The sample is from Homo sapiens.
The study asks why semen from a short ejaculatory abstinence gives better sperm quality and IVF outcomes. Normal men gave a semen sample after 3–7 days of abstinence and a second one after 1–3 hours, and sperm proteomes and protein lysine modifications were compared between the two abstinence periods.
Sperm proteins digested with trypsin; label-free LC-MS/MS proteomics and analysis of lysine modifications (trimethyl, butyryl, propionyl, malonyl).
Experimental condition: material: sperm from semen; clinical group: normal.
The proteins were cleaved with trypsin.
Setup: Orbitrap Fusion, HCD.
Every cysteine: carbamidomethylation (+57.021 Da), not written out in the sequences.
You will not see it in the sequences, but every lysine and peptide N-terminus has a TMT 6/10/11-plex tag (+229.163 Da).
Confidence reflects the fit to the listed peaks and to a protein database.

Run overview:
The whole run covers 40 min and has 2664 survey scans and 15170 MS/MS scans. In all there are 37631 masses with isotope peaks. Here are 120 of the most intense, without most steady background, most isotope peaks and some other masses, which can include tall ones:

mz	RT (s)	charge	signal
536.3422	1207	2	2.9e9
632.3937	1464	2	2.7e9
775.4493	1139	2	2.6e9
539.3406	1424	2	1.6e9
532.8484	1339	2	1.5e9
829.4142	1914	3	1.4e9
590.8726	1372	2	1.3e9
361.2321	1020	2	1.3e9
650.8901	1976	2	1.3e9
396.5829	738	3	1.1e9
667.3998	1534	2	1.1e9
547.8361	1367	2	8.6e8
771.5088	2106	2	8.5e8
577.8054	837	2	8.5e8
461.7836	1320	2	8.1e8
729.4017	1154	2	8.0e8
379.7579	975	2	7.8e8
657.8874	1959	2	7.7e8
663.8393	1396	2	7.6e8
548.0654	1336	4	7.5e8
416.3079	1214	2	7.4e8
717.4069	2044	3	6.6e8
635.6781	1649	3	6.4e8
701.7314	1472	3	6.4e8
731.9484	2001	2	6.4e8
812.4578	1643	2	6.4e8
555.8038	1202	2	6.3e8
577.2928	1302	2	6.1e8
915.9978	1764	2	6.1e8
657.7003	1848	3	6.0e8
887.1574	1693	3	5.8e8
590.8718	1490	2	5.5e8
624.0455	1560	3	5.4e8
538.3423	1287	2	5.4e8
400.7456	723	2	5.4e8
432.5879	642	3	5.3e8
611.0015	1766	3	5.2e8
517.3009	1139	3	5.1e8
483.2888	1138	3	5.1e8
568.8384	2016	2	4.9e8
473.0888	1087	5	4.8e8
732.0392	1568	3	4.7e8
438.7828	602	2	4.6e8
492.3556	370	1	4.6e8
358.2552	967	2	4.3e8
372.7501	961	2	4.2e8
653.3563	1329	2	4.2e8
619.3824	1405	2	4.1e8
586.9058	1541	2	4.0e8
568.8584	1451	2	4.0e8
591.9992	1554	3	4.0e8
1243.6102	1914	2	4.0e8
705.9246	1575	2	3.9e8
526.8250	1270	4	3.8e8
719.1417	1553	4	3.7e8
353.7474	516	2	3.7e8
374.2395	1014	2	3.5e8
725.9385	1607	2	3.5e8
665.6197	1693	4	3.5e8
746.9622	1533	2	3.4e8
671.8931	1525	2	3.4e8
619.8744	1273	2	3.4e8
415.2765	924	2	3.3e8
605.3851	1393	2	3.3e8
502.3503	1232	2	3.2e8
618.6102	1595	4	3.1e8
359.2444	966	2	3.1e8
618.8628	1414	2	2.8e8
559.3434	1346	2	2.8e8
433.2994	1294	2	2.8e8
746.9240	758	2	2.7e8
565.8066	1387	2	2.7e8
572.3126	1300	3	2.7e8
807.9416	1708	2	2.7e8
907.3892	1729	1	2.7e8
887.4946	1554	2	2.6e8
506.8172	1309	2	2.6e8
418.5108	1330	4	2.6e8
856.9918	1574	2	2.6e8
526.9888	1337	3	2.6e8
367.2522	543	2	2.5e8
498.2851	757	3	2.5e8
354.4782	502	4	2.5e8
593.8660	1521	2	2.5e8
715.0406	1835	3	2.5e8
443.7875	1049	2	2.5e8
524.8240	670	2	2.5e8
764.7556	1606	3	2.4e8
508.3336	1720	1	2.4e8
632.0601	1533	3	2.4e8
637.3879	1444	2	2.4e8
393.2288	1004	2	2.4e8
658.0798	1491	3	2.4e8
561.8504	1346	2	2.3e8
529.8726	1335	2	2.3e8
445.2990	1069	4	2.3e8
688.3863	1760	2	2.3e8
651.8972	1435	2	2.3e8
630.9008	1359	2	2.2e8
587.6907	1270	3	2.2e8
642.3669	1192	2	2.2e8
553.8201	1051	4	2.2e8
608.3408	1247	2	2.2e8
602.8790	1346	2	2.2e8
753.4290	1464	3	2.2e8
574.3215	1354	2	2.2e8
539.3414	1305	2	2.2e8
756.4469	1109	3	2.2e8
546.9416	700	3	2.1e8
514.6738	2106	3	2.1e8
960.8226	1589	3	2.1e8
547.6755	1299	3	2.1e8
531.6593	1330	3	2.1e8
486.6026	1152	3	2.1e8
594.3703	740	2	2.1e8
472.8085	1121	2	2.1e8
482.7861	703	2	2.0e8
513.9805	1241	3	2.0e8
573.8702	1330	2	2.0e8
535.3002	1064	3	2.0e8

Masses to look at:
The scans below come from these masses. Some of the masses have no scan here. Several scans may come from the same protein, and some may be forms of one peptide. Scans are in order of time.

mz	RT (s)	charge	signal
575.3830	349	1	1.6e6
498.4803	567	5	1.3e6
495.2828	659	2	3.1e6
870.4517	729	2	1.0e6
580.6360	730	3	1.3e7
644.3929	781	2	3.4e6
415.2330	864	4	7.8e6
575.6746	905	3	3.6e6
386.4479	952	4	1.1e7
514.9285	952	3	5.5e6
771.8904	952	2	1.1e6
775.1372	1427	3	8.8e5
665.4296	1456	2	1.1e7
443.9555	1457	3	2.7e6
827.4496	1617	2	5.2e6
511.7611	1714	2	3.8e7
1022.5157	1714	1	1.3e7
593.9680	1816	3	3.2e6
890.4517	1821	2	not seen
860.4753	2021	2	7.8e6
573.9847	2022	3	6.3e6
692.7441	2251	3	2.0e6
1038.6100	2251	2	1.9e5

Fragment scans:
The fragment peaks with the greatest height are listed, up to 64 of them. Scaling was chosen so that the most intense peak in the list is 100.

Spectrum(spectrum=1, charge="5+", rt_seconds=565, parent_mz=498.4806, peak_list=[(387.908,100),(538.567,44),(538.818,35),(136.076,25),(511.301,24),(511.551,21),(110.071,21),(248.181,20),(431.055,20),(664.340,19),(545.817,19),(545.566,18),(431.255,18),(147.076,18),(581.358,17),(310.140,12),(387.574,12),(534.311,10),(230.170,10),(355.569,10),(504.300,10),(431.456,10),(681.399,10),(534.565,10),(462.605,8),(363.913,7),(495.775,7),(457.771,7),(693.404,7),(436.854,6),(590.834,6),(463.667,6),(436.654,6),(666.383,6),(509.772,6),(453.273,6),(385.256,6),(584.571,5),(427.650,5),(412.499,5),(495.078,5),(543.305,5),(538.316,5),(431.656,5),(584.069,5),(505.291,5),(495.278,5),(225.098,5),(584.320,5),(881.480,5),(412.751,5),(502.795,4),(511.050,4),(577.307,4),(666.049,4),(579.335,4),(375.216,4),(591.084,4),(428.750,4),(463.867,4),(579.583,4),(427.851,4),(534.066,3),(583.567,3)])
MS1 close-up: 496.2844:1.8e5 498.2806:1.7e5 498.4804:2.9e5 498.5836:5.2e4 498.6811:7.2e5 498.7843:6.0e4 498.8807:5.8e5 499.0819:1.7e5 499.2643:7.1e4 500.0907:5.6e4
Matched peaks: no ion series assigned
Possible sequences: unassigned

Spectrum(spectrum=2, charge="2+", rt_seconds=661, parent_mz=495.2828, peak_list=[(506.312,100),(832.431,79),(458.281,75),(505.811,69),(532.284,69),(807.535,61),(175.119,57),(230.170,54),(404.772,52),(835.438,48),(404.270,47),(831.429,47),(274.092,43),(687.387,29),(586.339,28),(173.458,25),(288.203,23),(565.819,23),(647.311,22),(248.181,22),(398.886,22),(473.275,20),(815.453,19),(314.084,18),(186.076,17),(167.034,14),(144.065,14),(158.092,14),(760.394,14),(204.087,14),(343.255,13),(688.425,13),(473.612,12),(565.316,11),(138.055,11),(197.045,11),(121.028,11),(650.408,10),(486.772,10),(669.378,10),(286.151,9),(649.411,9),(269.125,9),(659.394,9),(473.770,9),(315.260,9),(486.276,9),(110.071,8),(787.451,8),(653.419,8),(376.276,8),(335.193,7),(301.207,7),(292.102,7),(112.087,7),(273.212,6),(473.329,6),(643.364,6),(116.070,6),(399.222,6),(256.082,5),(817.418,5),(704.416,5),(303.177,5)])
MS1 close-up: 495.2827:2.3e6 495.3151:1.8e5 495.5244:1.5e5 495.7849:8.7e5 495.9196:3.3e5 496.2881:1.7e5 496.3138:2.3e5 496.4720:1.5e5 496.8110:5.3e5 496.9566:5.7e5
Matched peaks:
- 112.09: Imm-R-NH3
- 158.09: y1-NH3+
- 175.12: y1+
- 230.17: tag ion
- 286.15: y2-NH3+
- 303.18: y2+
- 315.26: a1+
- 343.26: b1+
- 458.28: b2+
- 486.28: precursor-H2O++
- 486.77: precursor-NH3++
- 532.28: y5+
- 586.34: b4+
- 647.31: y6+
- 659.39: a5+
- 669.38: b5-H2O+
- 687.39: b5+
- 787.45: a6+
- 815.45: b6+
Possible sequences:
#1 LDAGTQR 95%
Protein: Proto-oncogene tyrosine-protein kinase ROS (ROS1, P08922)

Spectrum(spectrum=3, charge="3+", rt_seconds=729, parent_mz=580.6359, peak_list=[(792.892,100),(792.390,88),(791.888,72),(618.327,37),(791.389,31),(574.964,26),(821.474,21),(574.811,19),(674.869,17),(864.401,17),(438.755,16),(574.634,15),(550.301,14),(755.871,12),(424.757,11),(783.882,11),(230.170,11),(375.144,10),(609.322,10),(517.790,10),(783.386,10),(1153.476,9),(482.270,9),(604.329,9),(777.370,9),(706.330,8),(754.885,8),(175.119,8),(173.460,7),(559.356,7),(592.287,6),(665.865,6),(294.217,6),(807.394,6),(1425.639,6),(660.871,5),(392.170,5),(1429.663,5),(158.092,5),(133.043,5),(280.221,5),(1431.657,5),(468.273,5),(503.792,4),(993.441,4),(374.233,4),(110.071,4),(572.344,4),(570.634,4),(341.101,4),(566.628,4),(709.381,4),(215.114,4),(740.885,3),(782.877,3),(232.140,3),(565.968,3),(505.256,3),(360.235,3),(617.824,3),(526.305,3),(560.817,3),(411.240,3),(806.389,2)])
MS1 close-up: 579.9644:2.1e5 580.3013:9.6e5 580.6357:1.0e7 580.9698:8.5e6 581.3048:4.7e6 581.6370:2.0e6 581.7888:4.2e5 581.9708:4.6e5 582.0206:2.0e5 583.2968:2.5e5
Matched peaks:
- 133.04: Imm-C(cam)
- 158.09: y1-NH3+
- 175.12: y1+
- 215.11: y2-NH3+
- 230.17: tag ion
- 232.14: y2+
- 294.22: b1++
- 374.23: b2++
- 375.14: y3-NH3+
- 392.17: y3+
- 438.76: b3++
- 482.27: b4++
- 505.26: y4+
- 517.79: b5++
- 574.63: precursor-H2O+++
- 574.81: b6++
- 574.96: precursor-NH3+++
- 592.29: y5+
- 609.32: b7-H2O++
- 618.33: b7++
- 665.87: b8-H2O++
- 674.87: b8++
- 706.33: y6+
- 754.89: b9++
- 777.37: y7+
- 864.40: y8+
- 993.44: y9+
- 1153.48: y10+
Possible sequences:
#1 KCESANSICGR 99%
Protein: Disintegrin and metalloproteinase domain-containing protein 30 (ADAM30, Q9UKF2)

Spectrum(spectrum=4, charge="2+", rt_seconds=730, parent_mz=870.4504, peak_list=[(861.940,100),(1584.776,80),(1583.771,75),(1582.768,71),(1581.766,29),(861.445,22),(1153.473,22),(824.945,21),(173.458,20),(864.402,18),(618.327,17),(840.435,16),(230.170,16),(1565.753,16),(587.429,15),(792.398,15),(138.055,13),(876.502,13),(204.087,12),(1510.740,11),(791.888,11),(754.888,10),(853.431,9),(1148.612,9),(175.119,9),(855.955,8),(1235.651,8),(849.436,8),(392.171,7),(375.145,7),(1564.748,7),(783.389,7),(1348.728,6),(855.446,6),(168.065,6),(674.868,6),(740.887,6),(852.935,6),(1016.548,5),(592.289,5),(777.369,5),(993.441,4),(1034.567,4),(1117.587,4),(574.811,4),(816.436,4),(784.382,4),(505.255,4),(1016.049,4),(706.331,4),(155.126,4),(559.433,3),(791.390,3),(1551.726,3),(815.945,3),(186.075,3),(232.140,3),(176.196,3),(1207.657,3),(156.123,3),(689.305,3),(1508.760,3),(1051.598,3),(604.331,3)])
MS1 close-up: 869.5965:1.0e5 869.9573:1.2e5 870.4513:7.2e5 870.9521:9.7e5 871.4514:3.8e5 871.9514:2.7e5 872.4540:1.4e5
Same neutral mass as scan 3, in a different charge state and at about the same time. The peaks in common include scan 3's y3+, y4+, y5+, y6+, y7+, y8+, y9+ and y10+.
Matched peaks:
- 175.12: y1+
- 230.17: tag ion
- 232.14: y2+
- 375.15: y3-NH3+
- 392.17: y3+
- 505.26: y4+
- 559.43: a1+
- 574.81: b6++
- 587.43: b1+
- 592.29: y5+
- 618.33: b7++
- 674.87: b8++
- 689.31: y6-NH3+
- 706.33: y6+
- 754.89: b9++
- 777.37: y7+
- 783.39: b10++
- 861.45: precursor-H2O++
- 861.94: precursor-NH3++
- 864.40: y8+
- 876.50: b3+
- 993.44: y9+
- 1034.57: b5+
- 1148.61: b6+
- 1153.47: y10+
- 1207.66: a7+
- 1235.65: b7+
- 1348.73: b8+
- 1508.76: b9+
Possible sequences:
#1 KCESANSICGR 99%
Protein: Disintegrin and metalloproteinase domain-containing protein 30 (ADAM30, Q9UKF2)

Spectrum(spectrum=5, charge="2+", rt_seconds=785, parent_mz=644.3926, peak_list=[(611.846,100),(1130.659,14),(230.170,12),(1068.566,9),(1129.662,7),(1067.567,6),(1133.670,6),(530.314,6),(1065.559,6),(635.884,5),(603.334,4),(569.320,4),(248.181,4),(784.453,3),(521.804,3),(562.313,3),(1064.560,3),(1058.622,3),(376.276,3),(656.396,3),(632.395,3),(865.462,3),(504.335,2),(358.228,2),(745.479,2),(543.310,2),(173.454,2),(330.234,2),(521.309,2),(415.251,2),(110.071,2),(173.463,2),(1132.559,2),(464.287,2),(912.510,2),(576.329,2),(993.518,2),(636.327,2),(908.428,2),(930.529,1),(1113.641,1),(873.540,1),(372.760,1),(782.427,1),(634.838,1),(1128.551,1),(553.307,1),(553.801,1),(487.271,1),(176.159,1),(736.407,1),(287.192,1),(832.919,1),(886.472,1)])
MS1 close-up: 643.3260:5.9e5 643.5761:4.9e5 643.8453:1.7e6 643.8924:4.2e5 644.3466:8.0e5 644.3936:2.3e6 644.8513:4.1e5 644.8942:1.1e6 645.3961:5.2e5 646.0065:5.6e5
Matched peaks:
- 230.17: tag ion
- 287.19: b1+
- 376.28: y1+
- 415.25: b2+
- 504.34: y2+
- 543.31: b3+
- 632.40: y3+
- 635.88: precursor-NH3++
- 656.40: b4+
- 745.48: y4+
- 784.45: b5+
- 873.54: y5+
- 912.51: b6+
Possible sequences:
#1 GQQLQQK 90%
Protein: Secernin-2 (SCRN2, Q96FV2)

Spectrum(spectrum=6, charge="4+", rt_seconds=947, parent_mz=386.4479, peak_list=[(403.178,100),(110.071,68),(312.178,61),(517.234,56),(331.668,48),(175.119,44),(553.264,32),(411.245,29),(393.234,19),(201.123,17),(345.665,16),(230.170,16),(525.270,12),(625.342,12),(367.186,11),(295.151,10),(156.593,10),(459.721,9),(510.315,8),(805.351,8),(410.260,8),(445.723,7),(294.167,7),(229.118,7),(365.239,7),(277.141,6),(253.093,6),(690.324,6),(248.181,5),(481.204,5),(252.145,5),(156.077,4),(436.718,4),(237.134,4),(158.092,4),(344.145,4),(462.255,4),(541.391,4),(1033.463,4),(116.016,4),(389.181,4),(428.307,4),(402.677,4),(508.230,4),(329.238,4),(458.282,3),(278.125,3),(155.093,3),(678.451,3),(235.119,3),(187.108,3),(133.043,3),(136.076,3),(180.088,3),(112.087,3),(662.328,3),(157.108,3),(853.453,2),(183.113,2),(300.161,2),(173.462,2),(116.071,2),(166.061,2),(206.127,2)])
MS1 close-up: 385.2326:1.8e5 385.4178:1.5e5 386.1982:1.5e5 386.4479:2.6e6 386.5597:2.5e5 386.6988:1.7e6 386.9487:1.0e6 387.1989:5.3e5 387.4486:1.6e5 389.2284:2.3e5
Matched peaks:
- 110.07: Imm-H
- 112.09: Imm-R-NH3
- 133.04: Imm-C(cam)
- 136.08: Imm-Y
- 156.59: y2++
- 157.11: y1-H2O+
- 158.09: y1-NH3+
- 175.12: y1+
- 201.12: int. DL-CO
- 206.13: y3++
- 229.12: int. DL
- 230.17: tag ion
- 237.13: int. VH
- 253.09: int. HD
- 294.17: y2-H2O+
- 295.15: y2-NH3+
- 312.18: y2+
- 344.15: int. DLD
- 345.67: b3++
- 365.24: a1+
- 393.23: b1+
- 403.18: b4++
- 411.25: y3+
- 459.72: b5++
- 481.20: int. HDLD
- 508.23: b6-H2O++
- 510.32: y4+
- 517.23: b6++
- 525.27: a2+
- 553.26: b2+
- 625.34: y5+
- 662.33: a3+
- 690.32: b3+
- 805.35: b4+
- 853.45: y7+
- 1033.46: b6+
Possible sequences:
#1 YCHDLDVVHR 99%
Protein: Testis-specific serine/threonine-protein kinase 1 (TSSK1B, Q9BXA7)

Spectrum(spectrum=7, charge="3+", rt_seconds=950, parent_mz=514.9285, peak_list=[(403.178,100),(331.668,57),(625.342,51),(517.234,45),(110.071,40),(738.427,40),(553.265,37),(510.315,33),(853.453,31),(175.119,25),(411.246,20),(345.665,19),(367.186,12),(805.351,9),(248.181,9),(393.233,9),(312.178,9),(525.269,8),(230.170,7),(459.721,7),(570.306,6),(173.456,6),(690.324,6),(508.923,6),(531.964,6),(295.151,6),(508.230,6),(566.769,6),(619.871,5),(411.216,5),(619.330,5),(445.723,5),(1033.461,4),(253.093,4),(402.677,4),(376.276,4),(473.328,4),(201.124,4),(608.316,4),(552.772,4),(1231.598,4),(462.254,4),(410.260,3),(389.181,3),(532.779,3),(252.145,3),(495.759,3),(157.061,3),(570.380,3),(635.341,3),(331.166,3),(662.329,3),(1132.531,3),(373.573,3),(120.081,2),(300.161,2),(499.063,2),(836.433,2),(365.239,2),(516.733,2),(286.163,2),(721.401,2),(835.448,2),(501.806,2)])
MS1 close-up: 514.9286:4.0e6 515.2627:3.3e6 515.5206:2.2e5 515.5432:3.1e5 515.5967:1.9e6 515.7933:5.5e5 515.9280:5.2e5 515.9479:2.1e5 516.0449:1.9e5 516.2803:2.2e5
The same neutral mass as scan 6, in a different charge state and at about the same time. The peaks in common include scan 6's b6+, b6++, y1+, y2+, y3+, y4+, y5+ and y7+.
Matched peaks:
- 110.07: Imm-H
- 175.12: y1+
- 230.17: tag ion
- 253.09: int. HD
- 295.15: y2-NH3+
- 312.18: y2+
- 345.67: b3++
- 365.24: a1+
- 393.23: b1+
- 403.18: b4++
- 411.25: y3+
- 459.72: b5++
- 495.76: y8++
- 508.23: b6-H2O++
- 508.92: precursor-H2O+++
- 510.32: y4+
- 517.23: b6++
- 525.27: a2+
- 553.27: b2+
- 566.77: b7++
- 608.32: y5-NH3+
- 625.34: y5+
- 662.33: a3+
- 690.32: b3+
- 721.40: y6-NH3+
- 738.43: y6+
- 805.35: b4+
- 835.45: y7-H2O+
- 836.43: y7-NH3+
- 853.45: y7+
- 1033.46: b6+
- 1132.53: b7+
- 1231.60: b8+
Possible sequences:
#1 YCHDLDVVHR 99%
Protein: Testis-specific serine/threonine-protein kinase 1 (TSSK1B, Q9BXA7)

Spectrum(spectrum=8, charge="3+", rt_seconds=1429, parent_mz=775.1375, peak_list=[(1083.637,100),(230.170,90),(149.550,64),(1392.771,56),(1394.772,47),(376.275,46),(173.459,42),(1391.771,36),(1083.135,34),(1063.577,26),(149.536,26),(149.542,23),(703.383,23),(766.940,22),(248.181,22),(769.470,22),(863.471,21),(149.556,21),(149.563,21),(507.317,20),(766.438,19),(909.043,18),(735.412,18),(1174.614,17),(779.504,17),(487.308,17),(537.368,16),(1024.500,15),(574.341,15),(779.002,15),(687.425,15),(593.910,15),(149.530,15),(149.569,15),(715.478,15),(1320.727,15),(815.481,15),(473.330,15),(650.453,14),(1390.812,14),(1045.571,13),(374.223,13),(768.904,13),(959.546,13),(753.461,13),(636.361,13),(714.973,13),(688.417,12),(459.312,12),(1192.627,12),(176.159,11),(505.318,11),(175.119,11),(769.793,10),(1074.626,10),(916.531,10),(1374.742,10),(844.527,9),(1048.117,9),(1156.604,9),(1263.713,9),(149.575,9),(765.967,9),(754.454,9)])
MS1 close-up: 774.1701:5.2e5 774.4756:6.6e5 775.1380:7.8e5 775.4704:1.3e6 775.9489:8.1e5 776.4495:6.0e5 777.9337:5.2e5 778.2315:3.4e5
Matched peaks:
- 230.17: tag ion
- 376.28: y1+
- 507.32: y2+
- 537.37: b3++
- 593.91: b4++
- 636.36: y3+
- 650.45: b5++
- 714.97: b6++
- 715.48: b6++ isotope
- 779.00: b7++
- 779.50: b7++ isotope
- 844.53: b8++
- 909.04: b9++
- 1024.50: y6+
Possible sequences:
#1 KKEIIEQMEMK 99%
Protein: Exocyst complex component 5 (EXOC5, O00471)
Probable co-eluting peptide: GSISIQTEEK/2 at m/z 775.44, with b2+ 374.22, b3+ 487.31, y2+ 505.32, b4+ 574.34, b5+ 687.43, y4+ 735.41, b6+ 815.48, y5+ 863.47, b7+ 916.53, b8+ 1045.57, y7+ 1063.58, b9+ 1174.61

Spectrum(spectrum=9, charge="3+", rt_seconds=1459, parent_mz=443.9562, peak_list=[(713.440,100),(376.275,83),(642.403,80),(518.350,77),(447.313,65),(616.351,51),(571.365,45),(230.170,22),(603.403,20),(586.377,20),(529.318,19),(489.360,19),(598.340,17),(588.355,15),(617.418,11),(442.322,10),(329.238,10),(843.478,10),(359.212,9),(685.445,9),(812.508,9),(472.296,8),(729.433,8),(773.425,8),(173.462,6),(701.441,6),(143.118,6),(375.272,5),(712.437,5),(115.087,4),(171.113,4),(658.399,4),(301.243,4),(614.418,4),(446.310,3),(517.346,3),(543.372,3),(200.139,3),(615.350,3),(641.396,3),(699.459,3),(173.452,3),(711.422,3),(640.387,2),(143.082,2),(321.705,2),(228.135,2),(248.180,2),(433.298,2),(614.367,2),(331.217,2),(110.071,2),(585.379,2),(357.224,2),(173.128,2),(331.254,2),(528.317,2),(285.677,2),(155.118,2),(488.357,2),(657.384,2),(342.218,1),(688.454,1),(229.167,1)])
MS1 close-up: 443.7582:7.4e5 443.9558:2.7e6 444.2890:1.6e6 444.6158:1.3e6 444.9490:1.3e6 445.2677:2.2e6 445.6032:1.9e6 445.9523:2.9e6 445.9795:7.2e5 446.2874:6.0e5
Matched peaks:
- 115.09: int. AA-CO
- 143.08: int. AA
- 143.12: int. AV-CO
- 171.11: int. AV
- 230.17: tag ion
- 301.24: a1+
- 329.24: b1+
- 376.28: y1+
- 442.32: b2+
- 447.31: y2+
- 518.35: y3+
- 543.37: a3+
- 571.37: b3+
- 617.42: y4+
- 642.40: b4+
- 685.45: a5+
- 688.45: y5+
- 713.44: b5+
- 812.51: b6+
Possible sequences:
#1 VLEAAVAAK 99%
Protein: Translation initiation factor eIF2B subunit alpha (EIF2B1, Q14232)

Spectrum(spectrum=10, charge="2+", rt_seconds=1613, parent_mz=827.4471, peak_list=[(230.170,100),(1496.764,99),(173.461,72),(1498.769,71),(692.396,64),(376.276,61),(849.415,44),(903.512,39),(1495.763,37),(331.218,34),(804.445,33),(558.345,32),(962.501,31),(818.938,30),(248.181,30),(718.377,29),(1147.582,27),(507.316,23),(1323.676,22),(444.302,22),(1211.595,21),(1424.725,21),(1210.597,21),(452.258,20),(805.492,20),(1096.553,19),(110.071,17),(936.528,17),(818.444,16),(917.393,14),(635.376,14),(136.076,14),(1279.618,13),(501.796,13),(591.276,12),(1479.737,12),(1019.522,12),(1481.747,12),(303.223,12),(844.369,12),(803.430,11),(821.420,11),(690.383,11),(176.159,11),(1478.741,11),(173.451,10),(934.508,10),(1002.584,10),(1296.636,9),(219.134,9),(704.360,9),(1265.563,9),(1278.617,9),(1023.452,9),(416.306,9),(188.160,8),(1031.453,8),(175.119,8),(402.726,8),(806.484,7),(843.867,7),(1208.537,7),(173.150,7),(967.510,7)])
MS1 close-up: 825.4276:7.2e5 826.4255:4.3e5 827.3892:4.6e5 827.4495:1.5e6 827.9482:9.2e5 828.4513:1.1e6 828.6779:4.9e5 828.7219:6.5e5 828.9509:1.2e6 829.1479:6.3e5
Matched peaks:
- 230.17: tag ion
- 303.22: a1+
- 331.22: b1+
- 376.28: y1+
- 416.31: a2+
- 444.30: b2+
- 507.32: y2+
- 558.35: b3+
- 635.38: y3+
- 690.38: a4+
- 692.40: y4+
- 718.38: b4+
- 818.44: precursor-H2O++
- 818.94: precursor-NH3++
- 821.42: a5+
- 849.42: b5+
- 934.51: a6+
- 936.53: y6+
- 962.50: b6+
- 1019.52: b7+
- 1096.55: y7+
- 1147.58: b8+
- 1210.60: y8+
- 1211.60: y8+ isotope
- 1278.62: b9+
- 1279.62: b9+ isotope
- 1323.68: y9+
Possible sequences:
#1 TLNCMIGQMK 99%
Protein: Exocyst complex component 5 (EXOC5, O00471)

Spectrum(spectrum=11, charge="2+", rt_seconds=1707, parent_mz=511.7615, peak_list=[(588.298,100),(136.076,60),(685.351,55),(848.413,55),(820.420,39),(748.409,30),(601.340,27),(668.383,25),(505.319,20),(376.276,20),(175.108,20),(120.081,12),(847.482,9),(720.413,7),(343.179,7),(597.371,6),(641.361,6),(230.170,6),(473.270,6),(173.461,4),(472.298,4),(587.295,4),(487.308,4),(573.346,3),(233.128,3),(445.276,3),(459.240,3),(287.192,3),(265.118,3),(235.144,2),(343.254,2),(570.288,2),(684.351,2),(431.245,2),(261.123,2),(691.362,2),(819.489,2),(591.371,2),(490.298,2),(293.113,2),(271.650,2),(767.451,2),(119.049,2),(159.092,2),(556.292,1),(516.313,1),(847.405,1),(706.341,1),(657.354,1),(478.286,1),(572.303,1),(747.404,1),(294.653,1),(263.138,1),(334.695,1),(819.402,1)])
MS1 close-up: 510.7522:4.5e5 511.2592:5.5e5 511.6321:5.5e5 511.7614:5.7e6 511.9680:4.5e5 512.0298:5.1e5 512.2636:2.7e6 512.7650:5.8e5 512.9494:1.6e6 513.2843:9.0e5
Matched peaks:
- 136.08: Imm-Y
- 159.09: Imm-W
- 175.11: y2+
- 230.17: tag ion
- 233.13: int. PY-CO
- 235.14: int. YV-CO
- 261.12: int. PY
- 263.14: int. YV
- 287.19: b1+
- 445.28: a2+
- 473.27: b2+
- 570.29: b3-H2O+
- 588.30: b3+
- 657.35: a4+
- 685.35: b4+
- 820.42: a5+
- 848.41: b5+
Possible sequences:
#1 GWDPYVG 90%
Protein: Probable serine carboxypeptidase CPVL (CPVL, Q9H3G5)

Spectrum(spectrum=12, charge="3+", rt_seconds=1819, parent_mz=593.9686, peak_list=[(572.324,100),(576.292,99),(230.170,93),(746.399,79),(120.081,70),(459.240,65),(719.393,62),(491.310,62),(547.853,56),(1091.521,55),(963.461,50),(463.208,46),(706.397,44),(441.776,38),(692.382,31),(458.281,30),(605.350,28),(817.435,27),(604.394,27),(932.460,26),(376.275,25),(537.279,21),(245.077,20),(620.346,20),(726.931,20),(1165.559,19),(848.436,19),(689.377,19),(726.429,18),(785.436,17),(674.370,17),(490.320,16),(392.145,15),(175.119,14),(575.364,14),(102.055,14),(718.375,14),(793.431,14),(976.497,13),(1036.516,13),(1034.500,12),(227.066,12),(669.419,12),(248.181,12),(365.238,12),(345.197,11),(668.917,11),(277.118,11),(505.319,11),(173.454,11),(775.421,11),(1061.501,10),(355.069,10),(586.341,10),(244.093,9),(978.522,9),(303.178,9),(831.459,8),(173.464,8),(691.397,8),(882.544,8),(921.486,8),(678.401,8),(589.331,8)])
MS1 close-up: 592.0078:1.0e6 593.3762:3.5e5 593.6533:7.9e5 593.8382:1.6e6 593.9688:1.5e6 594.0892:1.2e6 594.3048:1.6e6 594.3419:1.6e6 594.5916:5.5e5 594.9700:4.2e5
Matched peaks:
- 102.06: Imm-E
- 120.08: Imm-F
- 175.12: y1+
- 227.07: int. ED-H2O
- 230.17: tag ion
- 244.09: int. DAG
- 245.08: int. ED
- 277.12: int. FE
- 303.18: y2+
- 392.15: int. FED
- 459.24: b2+
- 463.21: y3+
- 572.32: b3+
- 576.29: y4+
- 689.38: y5+
- 691.40: a4+
- 719.39: b4+
- 746.40: y6+
- 817.44: y7+
- 848.44: b5+
- 932.46: y8+
- 963.46: b6+
- 1034.50: b7+
- 1061.50: y9+
- 1091.52: b8+
Possible sequences:
#1 NDIFEDAGILCQR 99%
Protein: Exocyst complex component 5 (EXOC5, O00471)

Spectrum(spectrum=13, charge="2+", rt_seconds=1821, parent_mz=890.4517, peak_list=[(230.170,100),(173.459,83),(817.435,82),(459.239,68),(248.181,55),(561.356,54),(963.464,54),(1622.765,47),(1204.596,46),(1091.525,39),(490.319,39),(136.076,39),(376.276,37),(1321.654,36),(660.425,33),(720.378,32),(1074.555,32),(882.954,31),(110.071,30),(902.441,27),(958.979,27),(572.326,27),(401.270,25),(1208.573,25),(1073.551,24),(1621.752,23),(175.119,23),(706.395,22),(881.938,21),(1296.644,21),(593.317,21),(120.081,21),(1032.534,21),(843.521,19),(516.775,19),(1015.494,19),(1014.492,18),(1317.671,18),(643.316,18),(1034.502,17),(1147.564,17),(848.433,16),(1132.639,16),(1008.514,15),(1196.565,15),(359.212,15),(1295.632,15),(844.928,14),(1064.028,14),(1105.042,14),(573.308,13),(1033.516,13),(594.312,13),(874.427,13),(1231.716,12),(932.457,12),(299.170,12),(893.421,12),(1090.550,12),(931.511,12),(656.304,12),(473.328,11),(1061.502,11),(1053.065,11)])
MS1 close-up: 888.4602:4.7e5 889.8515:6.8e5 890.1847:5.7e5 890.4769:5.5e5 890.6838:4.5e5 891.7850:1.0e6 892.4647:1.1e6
Same neutral mass as scan 12, in a different charge state and at about the same time. Recurring here: scan 12's b5+, b6+, b7+, b8+, y1+, y7+, y8+ and y9+.
Matched peaks:
- 120.08: Imm-F
- 175.12: y1+
- 230.17: tag ion
- 459.24: b2+
- 572.33: b3+
- 817.44: y7+
- 848.43: b5+
- 881.94: precursor-NH3++
- 932.46: y8+
- 963.46: b6+
- 1034.50: b7+
- 1061.50: y9+
- 1091.53: b8+
- 1204.60: b9+
- 1208.57: y10+
- 1317.67: b10+
- 1321.65: y11+
Possible sequences:
#1 NDIFEDAGILCQR 99%
Protein: Exocyst complex component 5 (EXOC5, O00471)

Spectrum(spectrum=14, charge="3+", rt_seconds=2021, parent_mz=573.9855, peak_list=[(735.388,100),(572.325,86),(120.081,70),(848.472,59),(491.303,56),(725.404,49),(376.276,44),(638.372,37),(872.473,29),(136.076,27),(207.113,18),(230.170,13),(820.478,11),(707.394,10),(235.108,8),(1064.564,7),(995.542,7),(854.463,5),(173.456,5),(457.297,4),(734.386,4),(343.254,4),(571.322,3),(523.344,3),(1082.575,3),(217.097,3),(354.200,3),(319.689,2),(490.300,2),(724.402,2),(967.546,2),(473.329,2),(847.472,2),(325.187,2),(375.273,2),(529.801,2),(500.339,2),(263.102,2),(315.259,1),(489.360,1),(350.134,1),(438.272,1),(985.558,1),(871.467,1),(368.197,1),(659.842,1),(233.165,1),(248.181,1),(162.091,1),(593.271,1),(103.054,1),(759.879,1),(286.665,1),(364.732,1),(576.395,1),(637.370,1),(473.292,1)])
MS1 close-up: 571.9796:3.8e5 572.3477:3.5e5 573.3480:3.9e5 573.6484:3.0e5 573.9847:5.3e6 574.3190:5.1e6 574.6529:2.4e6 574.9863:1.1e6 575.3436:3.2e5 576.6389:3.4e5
Matched peaks:
- 120.08: Imm-F
- 136.08: Imm-Y
- 207.11: int. FS-CO
- 217.10: int. FS-H2O
- 230.17: tag ion
- 235.11: int. FS
- 263.10: int. FD
- 315.26: a1+
- 319.69: y3++
- 343.25: b1+
- 350.13: int. SFD
- 354.20: y4-H2O++
- 376.28: y1+
- 457.30: b2+
- 473.29: y2-H2O+
- 491.30: y2+
- 572.33: b3+
- 638.37: y3+
- 707.39: y4-H2O+
- 725.40: y4+
- 735.39: b4+
- 820.48: a5+
- 848.47: b5+
- 854.46: y5-H2O+
- 872.47: y5+
- 967.55: y6-H2O+
- 985.56: y6+
- 995.54: b6+
- 1064.56: b7-H2O+
- 1082.58: b7+
Possible sequences:
#1 LNDYIFSFDK 99%
Protein: Arginine--tRNA ligase, cytoplasmic (RARS1, P54136)

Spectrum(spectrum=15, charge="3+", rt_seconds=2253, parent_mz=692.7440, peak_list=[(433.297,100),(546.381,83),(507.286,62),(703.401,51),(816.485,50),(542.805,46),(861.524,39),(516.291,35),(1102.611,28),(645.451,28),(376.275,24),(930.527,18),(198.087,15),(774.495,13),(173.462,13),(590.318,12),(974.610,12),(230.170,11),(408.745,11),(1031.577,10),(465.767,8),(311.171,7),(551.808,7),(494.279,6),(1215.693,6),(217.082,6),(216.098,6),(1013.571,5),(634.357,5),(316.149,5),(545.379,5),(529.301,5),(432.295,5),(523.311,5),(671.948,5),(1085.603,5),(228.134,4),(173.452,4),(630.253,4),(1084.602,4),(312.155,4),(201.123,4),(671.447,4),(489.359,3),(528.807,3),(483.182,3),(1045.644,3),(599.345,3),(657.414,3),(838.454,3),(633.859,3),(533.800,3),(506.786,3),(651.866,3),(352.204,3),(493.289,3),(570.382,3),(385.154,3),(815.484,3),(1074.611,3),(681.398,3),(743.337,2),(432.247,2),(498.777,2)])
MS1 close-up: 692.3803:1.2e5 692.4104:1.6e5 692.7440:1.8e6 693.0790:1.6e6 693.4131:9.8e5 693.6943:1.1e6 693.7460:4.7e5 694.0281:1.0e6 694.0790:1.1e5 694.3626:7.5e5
Matched peaks:
- 198.09: int. NT-H2O
- 201.12: int. IS
- 216.10: int. NT
- 217.08: int. SE
- 228.13: int. LN
- 230.17: tag ion
- 316.15: int. SEV
- 376.28: y1+
- 432.25: b2+
- 433.30: y2+
- 546.38: y3+
- 590.32: b4+
- 645.45: y4+
- 703.40: b5+
- 774.50: y5+
- 816.49: b6+
- 861.52: y6+
- 930.53: b7+
- 974.61: y7+
- 1013.57: b8-H2O+
- 1031.58: b8+
- 1045.64: y8+
- 1074.61: a9+
- 1084.60: b9-H2O+
- 1085.60: b9-H2O+ isotope
- 1102.61: b9+
- 1215.69: b10+
Possible sequences:
#1 AMGTLLNTAISEVIGK 99%
Protein: Centromere/kinetochore protein zw10 homolog (ZW10, O43264)

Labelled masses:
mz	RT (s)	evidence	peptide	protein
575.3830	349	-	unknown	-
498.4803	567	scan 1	unknown	-
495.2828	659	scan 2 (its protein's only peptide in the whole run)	LDAGTQR	ROS1 (rests on one peptide)
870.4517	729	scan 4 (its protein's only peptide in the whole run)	KCESANSICGR	ADAM30 (rests on one peptide)
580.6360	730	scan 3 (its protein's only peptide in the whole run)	KCESANSICGR	ADAM30 (rests on one peptide)
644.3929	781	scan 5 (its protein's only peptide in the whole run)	GQQLQQK	SCRN2 (rests on one peptide)
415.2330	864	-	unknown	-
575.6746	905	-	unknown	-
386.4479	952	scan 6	YCHDLDVVHR	TSSK1B
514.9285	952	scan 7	YCHDLDVVHR	TSSK1B
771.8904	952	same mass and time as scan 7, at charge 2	YCHDLDVVHR	TSSK1B
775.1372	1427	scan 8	KKEIIEQMEMK	EXOC5
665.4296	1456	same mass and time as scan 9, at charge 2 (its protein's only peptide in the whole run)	VLEAAVAAK	EIF2B1 (rests on one peptide)
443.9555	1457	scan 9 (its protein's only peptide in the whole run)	VLEAAVAAK	EIF2B1 (rests on one peptide)
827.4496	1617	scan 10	TLNCMIGQMK	EXOC5
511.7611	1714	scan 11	GWDPYVG	CPVL
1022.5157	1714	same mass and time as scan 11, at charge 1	GWDPYVG	CPVL
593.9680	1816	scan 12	NDIFEDAGILCQR	EXOC5
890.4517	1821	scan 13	NDIFEDAGILCQR	EXOC5
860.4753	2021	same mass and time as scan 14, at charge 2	LNDYIFSFDK	RARS1
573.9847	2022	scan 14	LNDYIFSFDK	RARS1
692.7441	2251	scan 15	AMGTLLNTAISEVIGK	ZW10
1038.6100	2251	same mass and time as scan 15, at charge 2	AMGTLLNTAISEVIGK	ZW10

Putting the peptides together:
- Scans 8, 10, 12 and 13: 3 peptides of Exocyst complex component 5 (EXOC5, O00471). These scans cover residues 244-256, 521-531 and 539-548 of its 708 residues.